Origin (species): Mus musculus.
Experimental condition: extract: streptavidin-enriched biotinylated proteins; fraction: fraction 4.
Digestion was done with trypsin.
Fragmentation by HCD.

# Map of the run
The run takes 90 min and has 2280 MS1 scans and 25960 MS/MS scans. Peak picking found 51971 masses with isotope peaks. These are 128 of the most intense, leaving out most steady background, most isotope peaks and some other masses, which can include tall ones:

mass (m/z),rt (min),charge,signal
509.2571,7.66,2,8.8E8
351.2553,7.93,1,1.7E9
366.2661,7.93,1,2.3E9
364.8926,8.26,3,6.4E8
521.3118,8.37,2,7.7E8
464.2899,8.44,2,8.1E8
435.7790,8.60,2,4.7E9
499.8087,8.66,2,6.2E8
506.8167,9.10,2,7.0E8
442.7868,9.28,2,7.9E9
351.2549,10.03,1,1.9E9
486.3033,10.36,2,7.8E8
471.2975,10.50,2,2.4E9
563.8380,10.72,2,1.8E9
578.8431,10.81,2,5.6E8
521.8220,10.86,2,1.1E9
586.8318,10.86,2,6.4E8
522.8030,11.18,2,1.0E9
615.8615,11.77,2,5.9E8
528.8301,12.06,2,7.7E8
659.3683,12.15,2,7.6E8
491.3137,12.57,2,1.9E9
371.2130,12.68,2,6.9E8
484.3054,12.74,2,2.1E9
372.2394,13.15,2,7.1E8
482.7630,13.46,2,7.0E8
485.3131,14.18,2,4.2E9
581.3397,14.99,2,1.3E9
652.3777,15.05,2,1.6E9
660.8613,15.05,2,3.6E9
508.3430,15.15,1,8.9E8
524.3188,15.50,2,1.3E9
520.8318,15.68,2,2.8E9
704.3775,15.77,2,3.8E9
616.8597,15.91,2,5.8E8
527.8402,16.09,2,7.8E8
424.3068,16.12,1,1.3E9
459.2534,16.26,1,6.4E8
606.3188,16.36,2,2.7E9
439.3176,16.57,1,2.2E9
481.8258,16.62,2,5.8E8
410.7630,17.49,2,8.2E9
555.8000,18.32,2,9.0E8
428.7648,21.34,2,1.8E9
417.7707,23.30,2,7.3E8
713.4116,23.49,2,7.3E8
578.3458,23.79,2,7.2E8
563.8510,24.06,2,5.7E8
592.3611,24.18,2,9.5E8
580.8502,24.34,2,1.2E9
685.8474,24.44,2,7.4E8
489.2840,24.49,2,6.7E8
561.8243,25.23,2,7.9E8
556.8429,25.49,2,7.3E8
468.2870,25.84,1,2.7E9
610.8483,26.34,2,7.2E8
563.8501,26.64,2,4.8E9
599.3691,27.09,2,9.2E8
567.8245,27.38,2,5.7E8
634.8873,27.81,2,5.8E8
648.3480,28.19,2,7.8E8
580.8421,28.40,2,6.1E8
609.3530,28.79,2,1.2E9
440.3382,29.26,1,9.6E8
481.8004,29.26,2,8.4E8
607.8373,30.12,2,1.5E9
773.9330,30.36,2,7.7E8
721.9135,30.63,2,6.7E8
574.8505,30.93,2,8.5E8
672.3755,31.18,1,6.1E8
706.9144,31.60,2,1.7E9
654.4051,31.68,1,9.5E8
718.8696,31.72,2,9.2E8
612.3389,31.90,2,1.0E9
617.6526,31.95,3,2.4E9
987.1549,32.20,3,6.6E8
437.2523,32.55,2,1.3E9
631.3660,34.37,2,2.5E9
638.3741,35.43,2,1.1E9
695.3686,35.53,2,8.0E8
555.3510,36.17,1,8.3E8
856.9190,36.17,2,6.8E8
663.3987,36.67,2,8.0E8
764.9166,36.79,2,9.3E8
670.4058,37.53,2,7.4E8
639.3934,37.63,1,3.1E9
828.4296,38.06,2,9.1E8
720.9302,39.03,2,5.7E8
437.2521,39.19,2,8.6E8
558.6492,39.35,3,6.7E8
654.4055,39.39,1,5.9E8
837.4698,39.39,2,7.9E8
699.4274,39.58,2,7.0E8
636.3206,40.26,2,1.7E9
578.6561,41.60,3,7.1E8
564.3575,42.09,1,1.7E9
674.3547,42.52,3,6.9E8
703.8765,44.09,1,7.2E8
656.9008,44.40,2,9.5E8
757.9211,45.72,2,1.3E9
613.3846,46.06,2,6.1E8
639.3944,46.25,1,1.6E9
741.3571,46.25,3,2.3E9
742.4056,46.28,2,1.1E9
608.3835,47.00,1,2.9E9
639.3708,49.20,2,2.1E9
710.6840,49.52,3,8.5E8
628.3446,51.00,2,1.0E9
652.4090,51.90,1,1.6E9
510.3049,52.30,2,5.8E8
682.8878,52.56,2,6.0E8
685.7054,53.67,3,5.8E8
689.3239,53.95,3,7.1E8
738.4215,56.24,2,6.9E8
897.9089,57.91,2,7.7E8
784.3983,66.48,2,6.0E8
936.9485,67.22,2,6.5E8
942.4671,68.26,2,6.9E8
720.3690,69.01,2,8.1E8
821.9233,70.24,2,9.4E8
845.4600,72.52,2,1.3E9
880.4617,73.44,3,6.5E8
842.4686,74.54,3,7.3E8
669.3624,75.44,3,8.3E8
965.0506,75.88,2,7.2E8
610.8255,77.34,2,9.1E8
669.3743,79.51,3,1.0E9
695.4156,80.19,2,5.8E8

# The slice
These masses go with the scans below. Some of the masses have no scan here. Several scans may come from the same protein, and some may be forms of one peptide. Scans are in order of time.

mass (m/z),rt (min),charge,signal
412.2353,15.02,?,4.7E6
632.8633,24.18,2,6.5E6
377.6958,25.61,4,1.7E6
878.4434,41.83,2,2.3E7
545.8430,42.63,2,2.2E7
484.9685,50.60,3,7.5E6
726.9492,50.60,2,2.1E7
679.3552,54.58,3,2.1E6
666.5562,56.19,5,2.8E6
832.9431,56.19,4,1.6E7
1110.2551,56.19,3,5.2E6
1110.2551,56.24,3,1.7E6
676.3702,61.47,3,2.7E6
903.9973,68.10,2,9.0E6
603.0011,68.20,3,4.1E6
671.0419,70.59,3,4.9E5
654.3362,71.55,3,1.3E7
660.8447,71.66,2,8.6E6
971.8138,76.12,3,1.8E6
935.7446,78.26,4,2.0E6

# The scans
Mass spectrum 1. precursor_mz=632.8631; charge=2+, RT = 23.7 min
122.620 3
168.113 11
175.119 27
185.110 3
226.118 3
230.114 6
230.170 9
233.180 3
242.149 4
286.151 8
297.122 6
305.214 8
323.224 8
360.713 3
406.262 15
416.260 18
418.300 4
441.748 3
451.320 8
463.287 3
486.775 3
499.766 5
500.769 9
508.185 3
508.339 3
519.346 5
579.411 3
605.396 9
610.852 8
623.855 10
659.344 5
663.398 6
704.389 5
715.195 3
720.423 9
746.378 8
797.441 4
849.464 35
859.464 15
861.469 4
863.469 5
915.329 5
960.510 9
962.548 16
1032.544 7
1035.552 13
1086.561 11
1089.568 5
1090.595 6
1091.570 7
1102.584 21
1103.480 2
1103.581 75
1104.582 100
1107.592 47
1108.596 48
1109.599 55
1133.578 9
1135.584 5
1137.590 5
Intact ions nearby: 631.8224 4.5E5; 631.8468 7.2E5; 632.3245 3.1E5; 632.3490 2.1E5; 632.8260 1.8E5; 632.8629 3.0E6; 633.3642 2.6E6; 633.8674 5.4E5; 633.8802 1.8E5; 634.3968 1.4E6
Fragment assignments: y1 +R 175.119, y3 +LQ 416.260, y6 +GGE 659.344, y7 +S 746.378, y8 +L 859.464, b1 +(tmtpro)-T 406.262, b2 +L 519.346, b4 +SG 663.398, b5 +G 720.423, b6 +E 849.464, b7 +L 962.548, y2-NH3 286.151, precursor-H2O++ 623.855, whole tag 305.214
Top candidate: (tmtpro)-TLSGGELQR
Probability: 0.99
Protein: ATP-binding cassette sub-family E member 1 (Abce1, P61222)

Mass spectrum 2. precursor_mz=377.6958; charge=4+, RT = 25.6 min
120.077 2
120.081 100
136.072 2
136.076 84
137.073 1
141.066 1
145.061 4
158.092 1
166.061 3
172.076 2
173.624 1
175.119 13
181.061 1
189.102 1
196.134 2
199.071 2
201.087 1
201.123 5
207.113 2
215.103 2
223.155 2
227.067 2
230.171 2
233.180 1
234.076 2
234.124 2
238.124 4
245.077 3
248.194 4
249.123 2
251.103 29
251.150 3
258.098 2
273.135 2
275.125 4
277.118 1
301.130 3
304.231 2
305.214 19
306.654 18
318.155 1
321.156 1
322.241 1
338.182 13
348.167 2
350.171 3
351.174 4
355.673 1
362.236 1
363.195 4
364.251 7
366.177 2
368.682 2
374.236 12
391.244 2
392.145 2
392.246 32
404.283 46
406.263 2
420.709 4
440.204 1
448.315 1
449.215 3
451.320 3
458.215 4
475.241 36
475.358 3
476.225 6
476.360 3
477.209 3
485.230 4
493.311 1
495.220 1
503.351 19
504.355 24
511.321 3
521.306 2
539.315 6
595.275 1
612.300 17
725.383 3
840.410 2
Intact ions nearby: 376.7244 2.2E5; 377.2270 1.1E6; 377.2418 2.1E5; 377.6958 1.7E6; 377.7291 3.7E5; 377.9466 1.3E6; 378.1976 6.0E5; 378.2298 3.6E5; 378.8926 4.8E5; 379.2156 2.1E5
Fragment assignments: y1 +R 175.119, y2 +Y 338.182, y3 +H 475.241, y3++ 238.124, y4 +H 612.300, y4++ 306.654, y5 +I 725.383, y5++ 363.195, y6 +D 840.410, y6++ 420.709, y7++ +E 485.230, b1 +(tmtpro)-S 392.246, b2 +F 539.315, y1-NH3 158.092, y2-NH3 321.156, y3-NH3 458.215, y4-NH3 595.275, y7-H2O++ 476.225, b2-H2O 521.306, a1 364.251, a2 511.321, int IH-CO 223.155, int ED-H2O 227.067, int ED 245.077, int FE-CO 249.123, int IH 251.150, int HY-CO 273.135, int HH 275.125, int FE 277.118, int HY 301.130, int DIH 366.177, int FED 392.145, int EDIH 495.220, immonium F 120.081, immonium Y 136.076, whole tag 305.214
Top candidate: (tmtpro)-SFEDIHHYR
Probability: 0.99
Protein: GTPase KRas (Kras, P32883)

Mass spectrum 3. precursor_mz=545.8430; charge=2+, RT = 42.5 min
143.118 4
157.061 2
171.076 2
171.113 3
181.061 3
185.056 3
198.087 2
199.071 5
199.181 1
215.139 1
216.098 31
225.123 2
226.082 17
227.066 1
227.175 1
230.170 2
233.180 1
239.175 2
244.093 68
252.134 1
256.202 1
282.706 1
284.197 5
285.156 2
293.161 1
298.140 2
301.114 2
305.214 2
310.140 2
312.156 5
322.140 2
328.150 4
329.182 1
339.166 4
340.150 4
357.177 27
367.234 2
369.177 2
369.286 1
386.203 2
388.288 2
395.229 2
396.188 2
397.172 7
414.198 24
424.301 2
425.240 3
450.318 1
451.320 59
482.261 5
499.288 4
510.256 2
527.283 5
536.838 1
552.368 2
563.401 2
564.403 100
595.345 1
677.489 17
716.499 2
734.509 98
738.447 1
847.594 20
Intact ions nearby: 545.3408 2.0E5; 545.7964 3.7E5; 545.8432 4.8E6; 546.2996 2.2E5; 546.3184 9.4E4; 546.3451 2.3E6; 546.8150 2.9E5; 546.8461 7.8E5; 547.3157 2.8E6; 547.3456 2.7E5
Fragment assignments: y1 +K(tmtpro) 451.320, y2 +L 564.403, y3 +I 677.489, y4 +G 734.509, y5 +I 847.594, y5++ 424.301, b2 +NE 244.093, b3 +I 357.177, b4 +G 414.198, b5 +I 527.283, y4-H2O 716.499, b2-H2O 226.082, b2-NH3 227.066, b3-H2O 339.166, b3-NH3 340.150, b4-H2O 396.188, b4-NH3 397.172, b5-NH3 510.256, a2 216.098, a3 329.182, a4 386.203, a5 499.288, precursor-H2O++ 536.838, int IG-CO 143.118, int IG 171.113, int IL-CO 199.181, int IL 227.175, int IGI 284.197, whole tag 305.214
Top candidate: NEIGILK(tmtpro)
Probability: 0.98
Protein: CaM kinase-like vesicle-associated protein (Camkv, Q3UHL1)

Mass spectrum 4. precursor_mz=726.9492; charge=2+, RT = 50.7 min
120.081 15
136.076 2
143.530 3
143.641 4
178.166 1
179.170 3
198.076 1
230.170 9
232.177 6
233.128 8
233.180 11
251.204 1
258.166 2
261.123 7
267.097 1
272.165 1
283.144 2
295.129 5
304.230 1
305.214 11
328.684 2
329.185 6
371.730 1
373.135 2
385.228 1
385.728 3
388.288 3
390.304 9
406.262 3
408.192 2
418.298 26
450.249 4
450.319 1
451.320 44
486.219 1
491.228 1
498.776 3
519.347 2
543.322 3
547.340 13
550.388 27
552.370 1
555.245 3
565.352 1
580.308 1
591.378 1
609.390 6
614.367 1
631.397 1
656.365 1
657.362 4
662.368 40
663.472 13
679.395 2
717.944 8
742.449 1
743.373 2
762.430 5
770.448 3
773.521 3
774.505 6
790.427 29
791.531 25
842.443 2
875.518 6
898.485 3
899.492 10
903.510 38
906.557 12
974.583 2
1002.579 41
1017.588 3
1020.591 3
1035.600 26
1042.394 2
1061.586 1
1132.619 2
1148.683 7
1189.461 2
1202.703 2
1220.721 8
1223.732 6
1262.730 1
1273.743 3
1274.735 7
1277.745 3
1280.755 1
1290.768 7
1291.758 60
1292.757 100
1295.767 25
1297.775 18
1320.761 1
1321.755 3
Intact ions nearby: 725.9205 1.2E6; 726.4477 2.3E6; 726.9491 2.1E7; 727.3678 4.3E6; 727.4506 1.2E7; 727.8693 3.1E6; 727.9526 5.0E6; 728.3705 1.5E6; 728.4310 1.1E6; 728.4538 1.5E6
Fragment assignments: y1 +K(tmtpro) 451.320, y2 +V 550.388, y3 +I 663.472, y4 +Q 791.531, y5 +D 906.557, y6 +E 1035.600, b1 +(tmtpro)-I 418.298, b2 +E 547.340, b3 +D 662.368, b4 +Q 790.427, b5 +I 903.510, b6 +V 1002.579, y4-H2O 773.521, y4-NH3 774.505, y6-H2O 1017.588, a1 390.304, a2 519.347, a4 762.430, a5 875.518, a6 974.583, precursor-H2O++ 717.944, int EDQ 373.135, int EDQI 486.219, whole tag 305.214
Top candidate: (tmtpro)-IEDQIVK(tmtpro)
Probability: 0.95
Protein: Insulin-degrading enzyme (Ide, Q9JHR7)

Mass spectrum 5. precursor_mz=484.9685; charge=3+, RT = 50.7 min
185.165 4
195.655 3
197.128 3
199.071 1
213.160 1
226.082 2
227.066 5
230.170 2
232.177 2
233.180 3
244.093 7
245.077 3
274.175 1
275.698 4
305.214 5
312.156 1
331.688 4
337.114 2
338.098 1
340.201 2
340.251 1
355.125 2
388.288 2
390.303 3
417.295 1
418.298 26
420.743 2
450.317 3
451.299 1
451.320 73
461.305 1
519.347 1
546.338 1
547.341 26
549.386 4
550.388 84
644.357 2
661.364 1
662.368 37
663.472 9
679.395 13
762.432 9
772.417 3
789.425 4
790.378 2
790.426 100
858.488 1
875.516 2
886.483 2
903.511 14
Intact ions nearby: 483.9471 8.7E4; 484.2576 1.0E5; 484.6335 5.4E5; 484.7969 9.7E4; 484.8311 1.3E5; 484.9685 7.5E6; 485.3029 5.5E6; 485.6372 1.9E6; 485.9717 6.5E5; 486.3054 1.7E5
The same neutral mass as scan 4, at another charge and at about the same time. The peaks in common include that scan's b1, b2, b3, b4, b5, y1, y2 and y3.
Fragment assignments: y1 +K(tmtpro) 451.320, y2 +V 550.388, y2++ 275.698, y3 +I 663.472, b1 +(tmtpro)-I 418.298, b2 +E 547.341, b3 +D 662.368, b4 +Q 790.426, b5 +I 903.511, b3-H2O 644.357, b4-H2O 772.417, b5-NH3 886.483, a1 390.303, a2 519.347, a4 762.432, a5 875.516, int IV-CO 185.165, int IV 213.160, int ED-H2O 227.066, int DQ 244.093, int ED 245.077, whole tag 305.214
Top candidate: (tmtpro)-IEDQIVK(tmtpro)
Probability: 0.95
Protein: Insulin-degrading enzyme (Ide, Q9JHR7)

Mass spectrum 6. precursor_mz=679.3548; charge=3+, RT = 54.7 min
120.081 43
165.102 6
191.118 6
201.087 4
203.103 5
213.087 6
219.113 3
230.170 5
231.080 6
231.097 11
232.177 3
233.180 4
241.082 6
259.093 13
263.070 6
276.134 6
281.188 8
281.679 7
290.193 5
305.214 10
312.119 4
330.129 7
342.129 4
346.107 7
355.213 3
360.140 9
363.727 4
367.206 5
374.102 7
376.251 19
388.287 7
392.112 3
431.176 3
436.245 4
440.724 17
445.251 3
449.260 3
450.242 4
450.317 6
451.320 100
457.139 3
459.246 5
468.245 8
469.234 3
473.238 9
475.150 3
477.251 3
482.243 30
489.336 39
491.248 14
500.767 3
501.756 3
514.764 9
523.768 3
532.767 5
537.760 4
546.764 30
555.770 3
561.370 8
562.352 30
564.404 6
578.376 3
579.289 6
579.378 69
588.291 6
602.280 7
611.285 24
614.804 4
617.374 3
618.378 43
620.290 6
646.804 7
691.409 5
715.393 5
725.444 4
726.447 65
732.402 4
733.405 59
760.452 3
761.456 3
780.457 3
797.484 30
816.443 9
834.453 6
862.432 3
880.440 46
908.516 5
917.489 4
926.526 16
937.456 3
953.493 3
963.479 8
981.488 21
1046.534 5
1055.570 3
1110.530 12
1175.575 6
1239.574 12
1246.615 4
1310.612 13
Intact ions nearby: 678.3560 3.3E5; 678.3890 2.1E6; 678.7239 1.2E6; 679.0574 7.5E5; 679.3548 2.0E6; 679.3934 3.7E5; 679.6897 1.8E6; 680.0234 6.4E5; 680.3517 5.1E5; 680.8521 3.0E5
Fragment assignments: y1 +K(tmtpro) 451.320, y2 +Q 579.378, y2++ 290.193, y3 +F 726.447, y3++ 363.727, y4 +A 797.484, y5 +E 926.526, y6 +E 1055.570, b1 +(tmtpro)-A 376.251, b2 +I 489.336, b3 +E 618.378, b4 +D 733.405, b5 +M(ox) 880.440, b6 +T 981.488, b7 +E 1110.530, b8 +E 1239.574, b9 +A 1310.612, y2-H2O 561.370, y2-NH3 562.352, y2-NH3++ 281.679, y3-NH3++ 355.213, y4-NH3 780.457, y5-H2O 908.516, b4-H2O 715.393, b5-CH4SO 816.443, b5-H2O 862.432, b6-CH4SO 917.489, b6-H2O 963.479, b7-CH4SO 1046.534, b8-CH4SO 1175.575, b9-CH4SO 1246.615, a6 953.493, int AF-CO 191.118, int EA 201.087, int TE-CO 203.103, int TE-H2O 213.087, int AF 219.113, int TE 231.097, int EE-H2O 241.082, int EE 259.093, int DM(ox) 263.070, int FQ 276.134, int EEA-H2O 312.119, int EEA 330.129, int TEE-H2O 342.129, int TEE 360.140, int EDM(ox)-H2O 374.102, int EDM(ox) 392.112, int TEEA 431.176, immonium F 120.081, whole tag 305.214
Top candidate: (tmtpro)-AIEDM(ox)TEEAFQK(tmtpro)
Probability: 0.99
Protein: Insulin-degrading enzyme (Ide, Q9JHR7)

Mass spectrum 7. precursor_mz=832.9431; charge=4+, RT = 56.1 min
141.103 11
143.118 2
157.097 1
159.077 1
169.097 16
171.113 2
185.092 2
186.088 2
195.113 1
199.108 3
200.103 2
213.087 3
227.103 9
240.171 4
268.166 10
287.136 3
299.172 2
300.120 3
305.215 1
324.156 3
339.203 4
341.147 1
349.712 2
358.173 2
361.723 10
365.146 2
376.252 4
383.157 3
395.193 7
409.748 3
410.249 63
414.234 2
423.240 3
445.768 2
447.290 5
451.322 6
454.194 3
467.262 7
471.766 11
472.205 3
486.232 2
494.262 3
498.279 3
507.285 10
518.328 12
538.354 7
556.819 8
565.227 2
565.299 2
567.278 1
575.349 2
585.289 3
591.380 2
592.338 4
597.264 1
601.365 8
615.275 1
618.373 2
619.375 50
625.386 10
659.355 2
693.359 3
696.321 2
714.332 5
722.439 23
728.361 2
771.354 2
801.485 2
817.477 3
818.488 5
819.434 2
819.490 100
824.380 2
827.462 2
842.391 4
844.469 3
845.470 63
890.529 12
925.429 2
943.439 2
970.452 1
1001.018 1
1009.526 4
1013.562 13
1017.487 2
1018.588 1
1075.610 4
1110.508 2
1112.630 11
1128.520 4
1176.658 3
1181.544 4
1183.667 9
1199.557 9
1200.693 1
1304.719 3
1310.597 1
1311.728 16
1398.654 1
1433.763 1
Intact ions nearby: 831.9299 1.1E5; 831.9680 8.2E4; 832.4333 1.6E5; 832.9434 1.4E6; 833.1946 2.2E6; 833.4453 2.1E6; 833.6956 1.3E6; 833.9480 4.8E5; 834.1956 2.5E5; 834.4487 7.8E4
Fragment assignments: y1 +K(tmtpro) 451.322, y2 +S 538.354, y3 +S 625.386, y4 +P 722.439, y4++ 361.723, y5 +P 819.490, y5++ 410.249, y6 +A 890.529, y6++ 445.768, y7 +Q 1018.588, y8 +G 1075.610, y9 +T 1176.658, y11 +GA 1304.719, y12 +E 1433.763, y18++ 1009.526, b1 +(tmtpro)-A 376.252, b2 +A 447.290, b3 +A 518.328, b4 +T 619.375, b6 +PE 845.470, b8 +PA 1013.562, b9 +V 1112.630, b10 +A 1183.667, b11 +Q 1311.728, y5-H2O 801.485, y18-NH3++ 1001.018, b4-H2O 601.365, b6-H2O 827.462, a4 591.380, a6 817.477, int PA-CO 141.103, int AV-CO 143.118, int PS-CO 157.097, int TG 159.077, int PA 169.097, int AV 171.113, int PS 185.092, int GQ 186.088, int PP 195.113, int TP 199.108, int AQ 200.103, int PD 213.087, int PE 227.103, int PAV 268.166, int TGQ 287.136, int VAQ 299.172, int PDS 300.120, int PEP 324.156, int PAVA 339.203, int QPD 341.147, int ATGQ 358.173, int PEPA 395.193, int PAVAQ 467.262, int PDSTA 472.205, int PEPAV 494.262, int PEPAVA 565.299, int PDSTAL 585.289, whole tag 305.215
Top candidate: (tmtpro)-AAATPEPAVAQPDSTALEGATGQAPPSSK(tmtpro)
Probability: 0.99
Protein: CaM kinase-like vesicle-associated protein (Camkv, Q3UHL1)

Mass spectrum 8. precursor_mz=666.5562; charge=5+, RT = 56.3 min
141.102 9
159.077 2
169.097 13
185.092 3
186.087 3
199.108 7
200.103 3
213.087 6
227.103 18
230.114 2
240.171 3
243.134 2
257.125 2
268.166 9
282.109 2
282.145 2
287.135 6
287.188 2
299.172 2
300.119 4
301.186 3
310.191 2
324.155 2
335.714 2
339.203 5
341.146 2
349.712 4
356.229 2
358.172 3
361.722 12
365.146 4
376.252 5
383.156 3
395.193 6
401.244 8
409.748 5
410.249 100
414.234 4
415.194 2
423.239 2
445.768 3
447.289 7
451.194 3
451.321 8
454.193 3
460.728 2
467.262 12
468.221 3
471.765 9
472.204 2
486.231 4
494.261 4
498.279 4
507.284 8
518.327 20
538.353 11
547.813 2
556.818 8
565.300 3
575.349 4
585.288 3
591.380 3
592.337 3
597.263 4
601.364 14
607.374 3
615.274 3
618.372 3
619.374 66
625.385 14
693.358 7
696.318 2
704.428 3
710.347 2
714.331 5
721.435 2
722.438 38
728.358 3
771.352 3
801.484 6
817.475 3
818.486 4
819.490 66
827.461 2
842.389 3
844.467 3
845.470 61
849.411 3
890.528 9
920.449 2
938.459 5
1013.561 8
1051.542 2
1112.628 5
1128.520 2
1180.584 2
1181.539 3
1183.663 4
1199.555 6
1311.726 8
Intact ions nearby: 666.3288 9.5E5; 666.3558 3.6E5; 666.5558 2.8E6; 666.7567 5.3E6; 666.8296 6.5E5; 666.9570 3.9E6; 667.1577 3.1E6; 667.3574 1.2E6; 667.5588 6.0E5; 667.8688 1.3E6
Same neutral mass as scan 7, in a different charge state and at about the same time. Shared peaks include that scan's y2, y3, y4, y4++, y5, y5++, y6 and y6++.
Fragment assignments: y1 +K(tmtpro) 451.321, y2 +S 538.353, y3 +S 625.385, y4 +P 722.438, y4++ 361.722, y5 +P 819.490, y5++ 410.249, y6 +A 890.528, y6++ 445.768, b1 +(tmtpro)-A 376.252, b2 +A 447.289, b3 +A 518.327, b4 +T 619.374, b6 +PE 845.470, b8 +PA 1013.561, b9 +V 1112.628, b10 +A 1183.663, b11 +Q 1311.726, y3-H2O 607.374, y4-H2O 704.428, y5-H2O 801.484, y5-H2O++ 401.244, b4-H2O 601.364, b6-H2O 827.461, a4 591.380, a6 817.475, int PA-CO 141.102, int TG 159.077, int PA 169.097, int PS 185.092, int GQ 186.087, int TP 199.108, int AQ 200.103, int PD 213.087, int PE 227.103, int GAT 230.114, int LE 243.134, int GQA 257.125, int PAV 268.166, int PDS-H2O 282.109, int PPS 282.145, int TGQ 287.135, int VAQ 299.172, int PDS 300.119, int PEP 324.155, int PAVA 339.203, int QPD 341.146, int ATGQ 358.172, int PEPA 395.193, int PAVAQ 467.262, int PDSTA 472.204, int PEPAV 494.261, int PEPAVA 565.300, int PDSTAL 585.288
Top candidate: (tmtpro)-AAATPEPAVAQPDSTALEGATGQAPPSSK(tmtpro)
Probability: 0.99
Protein: CaM kinase-like vesicle-associated protein (Camkv, Q3UHL1)

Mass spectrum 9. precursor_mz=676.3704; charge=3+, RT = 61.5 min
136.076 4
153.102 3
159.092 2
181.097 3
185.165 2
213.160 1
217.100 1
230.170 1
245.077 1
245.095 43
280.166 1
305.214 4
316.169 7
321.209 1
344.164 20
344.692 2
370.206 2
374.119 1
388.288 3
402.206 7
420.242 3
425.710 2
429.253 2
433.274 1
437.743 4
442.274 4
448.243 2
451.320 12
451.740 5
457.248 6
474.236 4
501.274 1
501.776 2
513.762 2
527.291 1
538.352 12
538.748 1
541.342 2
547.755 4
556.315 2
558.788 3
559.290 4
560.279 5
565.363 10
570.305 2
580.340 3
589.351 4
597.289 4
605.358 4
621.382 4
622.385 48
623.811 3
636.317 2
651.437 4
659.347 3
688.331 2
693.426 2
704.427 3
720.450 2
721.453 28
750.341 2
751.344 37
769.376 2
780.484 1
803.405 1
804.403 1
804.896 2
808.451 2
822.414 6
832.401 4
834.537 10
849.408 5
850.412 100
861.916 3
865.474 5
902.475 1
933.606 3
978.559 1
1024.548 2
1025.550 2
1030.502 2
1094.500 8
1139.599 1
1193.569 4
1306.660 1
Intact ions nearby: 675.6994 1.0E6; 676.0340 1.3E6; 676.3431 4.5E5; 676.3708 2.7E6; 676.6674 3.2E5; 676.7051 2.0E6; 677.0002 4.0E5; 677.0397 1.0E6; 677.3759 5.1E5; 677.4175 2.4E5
Fragment assignments: y1 +K(tmtpro) 451.320, y2 +N 565.363, y3 +G 622.385, y4 +V 721.453, y5 +L 834.537, y6 +V 933.606, y8++ +PM(ox) 589.351, b1 +(tmtpro)-D 420.242, b3 +SE 636.317, b4 +D 751.344, b5 +V 850.412, b7 +PM(ox) 1094.500, b8 +V 1193.569, b9 +L 1306.660, y3-NH3 605.358, y4-NH3 704.427, b5-H2O 832.401, b7-CH4SO 1030.502, a5 822.414, int VL-CO 185.165, int VL 213.160, int PM(ox)-CO 217.100, int ED 245.077, int PM(ox) 245.095, int VPM(ox) 344.164, int PM(ox)VL 457.248, int PM(ox)VLV 556.315, whole tag 305.214
Top candidate: (tmtpro)-DSEDVPM(ox)VLVGNK(tmtpro)
Probability: 0.99
Protein: GTPase KRas (Kras, P32883)

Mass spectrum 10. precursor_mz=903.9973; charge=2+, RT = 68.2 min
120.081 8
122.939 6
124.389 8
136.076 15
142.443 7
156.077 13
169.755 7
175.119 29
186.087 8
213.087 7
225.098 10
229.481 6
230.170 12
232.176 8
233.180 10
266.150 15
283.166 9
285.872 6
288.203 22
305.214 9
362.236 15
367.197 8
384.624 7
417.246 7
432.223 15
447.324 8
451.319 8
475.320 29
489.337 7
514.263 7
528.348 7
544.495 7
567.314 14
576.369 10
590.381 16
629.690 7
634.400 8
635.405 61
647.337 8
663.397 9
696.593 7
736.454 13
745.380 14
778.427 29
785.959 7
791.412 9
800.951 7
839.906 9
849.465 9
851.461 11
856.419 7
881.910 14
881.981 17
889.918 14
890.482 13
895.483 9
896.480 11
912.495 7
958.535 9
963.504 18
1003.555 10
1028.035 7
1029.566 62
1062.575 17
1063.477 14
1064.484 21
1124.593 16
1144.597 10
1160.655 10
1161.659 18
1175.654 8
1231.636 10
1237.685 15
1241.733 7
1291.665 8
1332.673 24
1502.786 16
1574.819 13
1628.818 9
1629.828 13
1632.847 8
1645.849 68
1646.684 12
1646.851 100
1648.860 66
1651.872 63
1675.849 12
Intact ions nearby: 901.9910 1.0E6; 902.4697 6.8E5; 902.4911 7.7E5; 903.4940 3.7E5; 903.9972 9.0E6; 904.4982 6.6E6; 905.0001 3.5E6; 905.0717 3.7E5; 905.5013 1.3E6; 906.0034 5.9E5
Fragment assignments: y1 +R 175.119, y2 +L 288.203, y3 +E 417.246, y8 958.535, y9 +A 1029.566, y10 +D 1144.597, y11 +S 1231.636, y12 +T 1332.673, b1 +(tmtpro)-G 362.236, b2 +I 475.320, b3 +T 576.369, b4 +S 663.397, b5 +D 778.427, b6 +A 849.465, b7 +N 963.504, b8 +V 1062.575, b9 +L 1175.654, y4-NH3 514.263, a2 447.324, a4 635.405, precursor-NH3++ 895.483, whole tag 305.214
Top candidate: (tmtpro)-GITSDANVLTNELR
Probability: 0.99
Protein: Proteasome subunit alpha type-4 (Psma4, Q9R1P0)

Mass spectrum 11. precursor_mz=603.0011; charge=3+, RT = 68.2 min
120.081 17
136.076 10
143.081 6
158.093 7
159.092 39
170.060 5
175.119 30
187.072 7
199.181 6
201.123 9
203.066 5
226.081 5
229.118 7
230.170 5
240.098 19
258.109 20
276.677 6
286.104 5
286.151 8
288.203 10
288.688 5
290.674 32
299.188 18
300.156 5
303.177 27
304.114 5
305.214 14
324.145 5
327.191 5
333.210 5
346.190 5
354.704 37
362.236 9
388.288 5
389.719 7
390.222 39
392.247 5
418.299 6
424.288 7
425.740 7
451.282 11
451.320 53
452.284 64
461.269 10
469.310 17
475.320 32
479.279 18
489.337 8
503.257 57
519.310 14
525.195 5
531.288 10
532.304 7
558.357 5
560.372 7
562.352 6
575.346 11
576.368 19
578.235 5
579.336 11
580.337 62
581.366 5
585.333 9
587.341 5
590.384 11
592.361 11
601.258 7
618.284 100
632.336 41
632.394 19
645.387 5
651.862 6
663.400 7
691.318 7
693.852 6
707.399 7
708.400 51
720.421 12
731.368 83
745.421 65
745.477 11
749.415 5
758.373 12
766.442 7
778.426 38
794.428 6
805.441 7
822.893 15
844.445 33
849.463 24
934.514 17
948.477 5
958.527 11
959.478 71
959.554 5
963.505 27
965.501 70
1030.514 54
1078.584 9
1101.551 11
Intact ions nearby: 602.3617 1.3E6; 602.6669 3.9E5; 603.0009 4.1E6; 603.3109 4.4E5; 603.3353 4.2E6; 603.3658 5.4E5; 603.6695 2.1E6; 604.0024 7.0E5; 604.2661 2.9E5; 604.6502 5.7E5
Same neutral mass as scan 10, at another charge and at about the same time. The peaks in common include scan 10's b3, b4, b5, b6, b7, y1, y2 and y8.
Fragment assignments: y1 +R 175.119, y2 +L 288.203, y4 +NE 531.288, y5 +T 632.336, y6 +L 745.421, y8 +NV 958.527, b1 +(tmtpro)-G 362.236, b2 +I 475.320, b3 +T 576.368, b4 +S 663.400, b5 +D 778.426, b6 +A 849.463, b7 +N 963.505, y1-NH3 158.093, b3-H2O 558.357, b4-H2O 645.387, whole tag 305.214
Top candidate: (tmtpro)-GITSDANVLTNELR
Probability: 0.99
Protein: Proteasome subunit alpha type-4 (Psma4, Q9R1P0)

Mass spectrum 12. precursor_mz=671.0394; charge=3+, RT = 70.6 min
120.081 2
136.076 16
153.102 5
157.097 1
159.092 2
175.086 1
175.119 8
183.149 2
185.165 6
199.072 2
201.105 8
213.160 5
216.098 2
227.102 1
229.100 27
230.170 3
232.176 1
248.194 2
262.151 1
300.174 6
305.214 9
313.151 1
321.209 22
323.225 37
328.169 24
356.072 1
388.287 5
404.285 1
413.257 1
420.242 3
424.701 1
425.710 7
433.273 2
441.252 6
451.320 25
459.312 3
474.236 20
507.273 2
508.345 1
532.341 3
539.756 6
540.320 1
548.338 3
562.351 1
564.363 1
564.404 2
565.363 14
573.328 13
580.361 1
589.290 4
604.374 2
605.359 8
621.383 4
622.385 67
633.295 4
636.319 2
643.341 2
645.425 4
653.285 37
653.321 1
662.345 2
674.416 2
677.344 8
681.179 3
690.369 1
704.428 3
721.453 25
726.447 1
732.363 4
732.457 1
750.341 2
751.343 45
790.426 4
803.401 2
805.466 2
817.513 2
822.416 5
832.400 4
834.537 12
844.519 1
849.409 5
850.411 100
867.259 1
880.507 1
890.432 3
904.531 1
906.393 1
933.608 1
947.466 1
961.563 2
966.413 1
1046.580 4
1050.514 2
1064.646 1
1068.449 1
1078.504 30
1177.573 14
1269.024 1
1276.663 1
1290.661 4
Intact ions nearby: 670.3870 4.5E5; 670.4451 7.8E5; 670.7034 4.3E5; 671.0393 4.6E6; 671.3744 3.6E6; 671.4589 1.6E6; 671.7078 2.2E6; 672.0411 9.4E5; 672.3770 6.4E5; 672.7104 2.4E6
Against scan 9, this peptide measures about 15.99 Da lighter. Shared peaks include scan 9's b4, b5, y1, y2, y3, y4, y5 and y6. Shifted by that mass: scan 9's b7 to 1078.504, b8 to 1177.573, b9 to 1290.661.
Fragment assignments: y1 +K(tmtpro) 451.320, y2 +N 565.363, y3 +G 622.385, y4 +V 721.453, y5 +L 834.537, y6 +V 933.608, y7 +M 1064.646, b1 +(tmtpro)-D 420.242, b2 +S 507.273, b3 +E 636.319, b4 +D 751.343, b5 +V 850.411, b6 +P 947.466, b7 +M 1078.504, b8 +V 1177.573, b9 +L 1290.661, y2-NH3 548.338, y3-H2O 604.374, y3-NH3 605.359, y4-NH3 704.428, y5-NH3 817.513, b5-H2O 832.400, a5 822.416, a7 1050.514, int VG 157.097, int VL-CO 185.165, int PM-CO 201.105, int VL 213.160, int PM 229.100, int VPM 328.169, int PMVL 441.252, int PMVLV 540.320, whole tag 305.214
Top candidate: (tmtpro)-DSEDVPMVLVGNK(tmtpro)
Probability: 0.99
Protein: GTPase KRas (Kras, P32883)

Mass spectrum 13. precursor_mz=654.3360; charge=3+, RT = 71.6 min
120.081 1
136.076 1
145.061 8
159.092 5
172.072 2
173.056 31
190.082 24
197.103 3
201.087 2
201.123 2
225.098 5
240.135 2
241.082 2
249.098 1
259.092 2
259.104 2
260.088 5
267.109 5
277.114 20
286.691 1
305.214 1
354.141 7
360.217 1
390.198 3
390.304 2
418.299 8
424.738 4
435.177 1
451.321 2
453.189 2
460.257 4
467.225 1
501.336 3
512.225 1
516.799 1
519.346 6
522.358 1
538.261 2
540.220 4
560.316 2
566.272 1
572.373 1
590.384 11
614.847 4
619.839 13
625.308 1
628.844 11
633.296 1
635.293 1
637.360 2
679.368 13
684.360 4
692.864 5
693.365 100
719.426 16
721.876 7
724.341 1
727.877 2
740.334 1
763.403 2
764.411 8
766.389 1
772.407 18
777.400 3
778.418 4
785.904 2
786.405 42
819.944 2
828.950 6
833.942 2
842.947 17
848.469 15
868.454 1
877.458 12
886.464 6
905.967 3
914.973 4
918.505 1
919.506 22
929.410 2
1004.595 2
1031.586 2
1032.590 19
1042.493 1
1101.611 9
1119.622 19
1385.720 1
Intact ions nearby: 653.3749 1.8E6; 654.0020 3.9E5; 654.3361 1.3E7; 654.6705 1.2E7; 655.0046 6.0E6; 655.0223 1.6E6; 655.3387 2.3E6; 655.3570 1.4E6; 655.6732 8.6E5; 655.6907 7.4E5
Fragment assignments: y2 +GN 190.082, y3 +S 277.114, y4 +I 390.198, y8 929.410, y9 +I 1042.493, b1 +(tmtpro)-I 418.299, b2 +T 519.346, b3 +A 590.384, b4 +E 719.426, b5 +E 848.469, b6 +A 919.506, b7 +I 1032.590, b8 +S 1119.622, b9++ +H 628.844, b10 +E 1385.720, b10++ 693.365, b11++ +W 786.405, b12++ +I 842.947, b13++ +S 886.464, b14++ +G 914.973, y2-H2O 172.072, y2-NH3 173.056, y3-H2O 259.104, y3-NH3 260.088, b2-H2O 501.336, b3-H2O 572.373, b8-H2O 1101.611, b9-H2O++ 619.839, b10-H2O++ 684.360, b11-H2O++ 777.400, b12-H2O++ 833.942, b13-H2O++ 877.458, b14-H2O++ 905.967, a1 390.304, a7 1004.595, int SG 145.061, int SH-CO 197.103, int AE 201.087, int IS 201.123, int SH 225.098, int EE-H2O 241.082, int HE-H2O 249.098, int EE 259.092, int HE 267.109, int SHE 354.141, int HEW-H2O 435.177, int HEW 453.189, int ISHE 467.225, int SHEW 540.220, int HEWI 566.272, immonium W 159.092, whole tag 305.214
Top candidate: (tmtpro)-ITAEEAISHEWISGN
Probability: 0.99
Protein: CaM kinase-like vesicle-associated protein (Camkv, Q3UHL1)

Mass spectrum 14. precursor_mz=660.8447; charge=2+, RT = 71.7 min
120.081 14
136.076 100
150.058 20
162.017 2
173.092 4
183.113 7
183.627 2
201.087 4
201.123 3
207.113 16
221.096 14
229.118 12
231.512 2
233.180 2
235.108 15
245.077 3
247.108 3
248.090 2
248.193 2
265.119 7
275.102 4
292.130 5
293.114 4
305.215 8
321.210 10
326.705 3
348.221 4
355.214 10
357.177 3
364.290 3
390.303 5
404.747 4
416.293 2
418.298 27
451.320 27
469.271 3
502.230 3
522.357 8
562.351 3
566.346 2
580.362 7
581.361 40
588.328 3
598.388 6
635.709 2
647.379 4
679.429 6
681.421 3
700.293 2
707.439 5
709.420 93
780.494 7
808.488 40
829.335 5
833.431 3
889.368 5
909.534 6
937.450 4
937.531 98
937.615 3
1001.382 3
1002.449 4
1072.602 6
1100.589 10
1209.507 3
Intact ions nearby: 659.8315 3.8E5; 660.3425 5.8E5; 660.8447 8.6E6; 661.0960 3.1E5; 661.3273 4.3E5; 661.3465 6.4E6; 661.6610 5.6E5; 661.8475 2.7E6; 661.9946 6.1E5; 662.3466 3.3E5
Fragment assignments: y1 +M 150.058, y2 +A 221.096, b1 +(tmtpro)-L 418.298, b2 +Y 581.361, b3 +Q 709.420, b4 +V 808.488, b5 +E 937.531, b6 +Y 1100.589, a1 390.303, a3 681.421, a4 780.494, a5 909.534, a6 1072.602, int VE-CO 201.123, int YA-CO 207.113, int VE 229.118, int YA 235.108, int EY-CO 265.119, int EY-H2O 275.102, int YQ 292.130, int EY 293.114, int QVE 357.177, immonium Y 136.076, whole tag 305.215
Top candidate: (tmtpro)-LYQVEYAM
Probability: 0.99
Protein: Proteasome subunit alpha type-4 (Psma4, Q9R1P0)

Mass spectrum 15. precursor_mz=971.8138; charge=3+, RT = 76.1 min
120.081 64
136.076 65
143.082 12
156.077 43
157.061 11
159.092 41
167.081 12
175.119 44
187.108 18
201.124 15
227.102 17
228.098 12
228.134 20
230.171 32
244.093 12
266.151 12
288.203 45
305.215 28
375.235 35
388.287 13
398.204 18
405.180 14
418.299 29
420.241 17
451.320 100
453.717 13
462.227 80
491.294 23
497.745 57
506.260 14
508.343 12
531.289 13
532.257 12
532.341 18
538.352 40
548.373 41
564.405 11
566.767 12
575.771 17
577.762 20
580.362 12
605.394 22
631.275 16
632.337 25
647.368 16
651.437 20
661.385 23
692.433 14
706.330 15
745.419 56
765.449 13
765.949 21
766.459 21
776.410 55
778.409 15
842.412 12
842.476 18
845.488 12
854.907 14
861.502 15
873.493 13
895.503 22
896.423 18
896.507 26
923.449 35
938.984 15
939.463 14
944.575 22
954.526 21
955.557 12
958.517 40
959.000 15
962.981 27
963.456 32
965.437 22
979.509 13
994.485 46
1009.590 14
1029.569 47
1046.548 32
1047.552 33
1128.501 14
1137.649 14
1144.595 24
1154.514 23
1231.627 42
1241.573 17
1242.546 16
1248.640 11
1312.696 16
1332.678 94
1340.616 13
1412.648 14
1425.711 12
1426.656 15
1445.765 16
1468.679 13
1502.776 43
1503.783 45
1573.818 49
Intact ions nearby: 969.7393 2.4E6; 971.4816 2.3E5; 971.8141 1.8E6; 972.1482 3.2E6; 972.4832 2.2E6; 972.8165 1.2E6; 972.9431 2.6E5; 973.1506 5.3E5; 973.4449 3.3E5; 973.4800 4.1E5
Against scan 11, the neutral mass is about 1106.44 Da heavier. Recurring here: scan 11's y1, y2, y4, y5 and y6. Shifted by that mass: that scan's b1 to 1468.679 (b11 here).
Fragment assignments: y1 +R 175.119, y2 +L 288.203, y4 +NE 531.289, y4++ 266.151, y5 +T 632.337, y6 +L 745.419, y9 +ANV 1029.569, y10 +D 1144.595, y11 +S 1231.627, y12 +T 1332.678, y13 +I 1445.765, y14 +G 1502.776, y15 +A 1573.818, b1 +(tmtpro)-L 418.299, b2 +N 532.341, b3 +E 661.385, b4 +D 776.410, b5 +M(ox) 923.449, b6 +A 994.485, b7 +C(cam) 1154.514, b9 +SV 1340.616, b11 +AG 1468.679, y15-H2O++ 778.409, int VAG 228.134, whole tag 305.215, y14 isotope 1503.783
Top candidate: (tmtpro)-LNEDM(ox)AC(cam)SVAGITSDANVLTNELR
Probability: 0.99
Protein: Proteasome subunit alpha type-4 (Psma4, Q9R1P0)

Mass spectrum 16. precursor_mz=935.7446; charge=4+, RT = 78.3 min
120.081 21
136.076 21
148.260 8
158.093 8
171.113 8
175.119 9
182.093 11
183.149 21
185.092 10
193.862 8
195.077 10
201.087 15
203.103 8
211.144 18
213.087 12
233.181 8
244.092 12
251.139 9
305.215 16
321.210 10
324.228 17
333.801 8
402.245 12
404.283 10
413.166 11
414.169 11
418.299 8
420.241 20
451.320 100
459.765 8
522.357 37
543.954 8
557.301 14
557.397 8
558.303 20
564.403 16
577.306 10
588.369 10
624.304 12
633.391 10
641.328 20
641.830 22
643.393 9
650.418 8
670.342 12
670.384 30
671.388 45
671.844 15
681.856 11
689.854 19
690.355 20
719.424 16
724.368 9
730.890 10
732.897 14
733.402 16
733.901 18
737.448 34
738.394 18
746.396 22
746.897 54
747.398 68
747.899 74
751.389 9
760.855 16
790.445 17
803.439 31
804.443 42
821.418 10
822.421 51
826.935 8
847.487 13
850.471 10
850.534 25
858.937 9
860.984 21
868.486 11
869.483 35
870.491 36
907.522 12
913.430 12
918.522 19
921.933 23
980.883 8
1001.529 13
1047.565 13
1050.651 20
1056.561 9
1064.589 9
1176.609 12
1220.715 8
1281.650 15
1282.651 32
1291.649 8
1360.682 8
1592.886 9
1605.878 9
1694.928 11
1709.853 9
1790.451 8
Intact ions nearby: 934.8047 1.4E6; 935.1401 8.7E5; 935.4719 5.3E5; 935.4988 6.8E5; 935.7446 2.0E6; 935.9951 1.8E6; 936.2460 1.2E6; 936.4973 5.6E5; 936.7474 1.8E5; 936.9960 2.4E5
Fragment assignments: y1 +K(tmtpro) 451.320, y2 +A 522.357, y3 +Q 650.418, y4 +S 737.448, y5 +L 850.534, y9 1220.715, b1 +(tmtpro)-V 404.283, b4 +TVD 719.424, b5 +Q 847.487, b6 +A 918.522, b7 +E 1047.565, b8 +E 1176.609, y3-NH3 633.391, b10-H2O 1360.682, whole tag 305.215
Top candidate: (tmtpro)-VTVDQAEETTVGQAEEATVGQAGEAILSQAK(tmtpro) with an M+1 precursor
Probability: 0.90
Protein: A-kinase anchor protein 5 (Akap5, D3YVF0)

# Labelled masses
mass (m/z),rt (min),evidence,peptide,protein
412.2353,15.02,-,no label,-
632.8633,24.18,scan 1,(tmtpro)-TLSGGELQR,Abce1
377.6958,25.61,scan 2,(tmtpro)-SFEDIHHYR,Kras
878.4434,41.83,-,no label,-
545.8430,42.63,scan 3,NEIGILK(tmtpro),Camkv
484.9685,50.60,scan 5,(tmtpro)-IEDQIVK(tmtpro),Ide
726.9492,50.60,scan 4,(tmtpro)-IEDQIVK(tmtpro),Ide
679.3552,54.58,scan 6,(tmtpro)-AIEDM(ox)TEEAFQK(tmtpro),Ide
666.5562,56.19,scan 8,(tmtpro)-AAATPEPAVAQPDSTALEGATGQAPPSSK(tmtpro),Camkv
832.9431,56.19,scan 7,(tmtpro)-AAATPEPAVAQPDSTALEGATGQAPPSSK(tmtpro),Camkv
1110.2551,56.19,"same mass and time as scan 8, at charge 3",(tmtpro)-AAATPEPAVAQPDSTALEGATGQAPPSSK(tmtpro),Camkv
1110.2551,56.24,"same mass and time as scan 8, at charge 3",(tmtpro)-AAATPEPAVAQPDSTALEGATGQAPPSSK(tmtpro),Camkv
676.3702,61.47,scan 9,(tmtpro)-DSEDVPM(ox)VLVGNK(tmtpro),Kras
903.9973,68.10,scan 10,(tmtpro)-GITSDANVLTNELR,Psma4
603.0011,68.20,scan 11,(tmtpro)-GITSDANVLTNELR,Psma4
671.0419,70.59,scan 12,(tmtpro)-DSEDVPMVLVGNK(tmtpro),Kras
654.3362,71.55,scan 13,(tmtpro)-ITAEEAISHEWISGN,Camkv
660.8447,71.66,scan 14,(tmtpro)-LYQVEYAM,Psma4
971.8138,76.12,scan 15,(tmtpro)-LNEDM(ox)AC(cam)SVAGITSDANVLTNELR,Psma4
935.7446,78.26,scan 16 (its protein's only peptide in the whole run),(tmtpro)-VTVDQAEETTVGQAEEATVGQAGEAILSQAK(tmtpro) with an M+1 precursor,Akap5 (rests on one peptide)

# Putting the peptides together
- Scans 2, 9 and 12: 2 peptides of GTPase KRas (Kras, P32883). These scans cover residues 89-97 and 105-117 of its 189 residues.
- Scans 3, 7, 8 and 13: 3 peptides of CaM kinase-like vesicle-associated protein (Camkv, Q3UHL1). These scans cover residues 69-75, 275-289 and 467-495 of its 512 residues.
- Scans 4, 5 and 6: 2 peptides of Insulin-degrading enzyme (Ide, Q9JHR7). These scans cover residues 50-56 and 873-884 of its 1019 residues.
- Scans 10, 11, 14 and 15: 3 peptides of Proteasome subunit alpha type-4 (Psma4, Q9R1P0). These scans cover residues 18-25 and 68-91 of its 261 residues.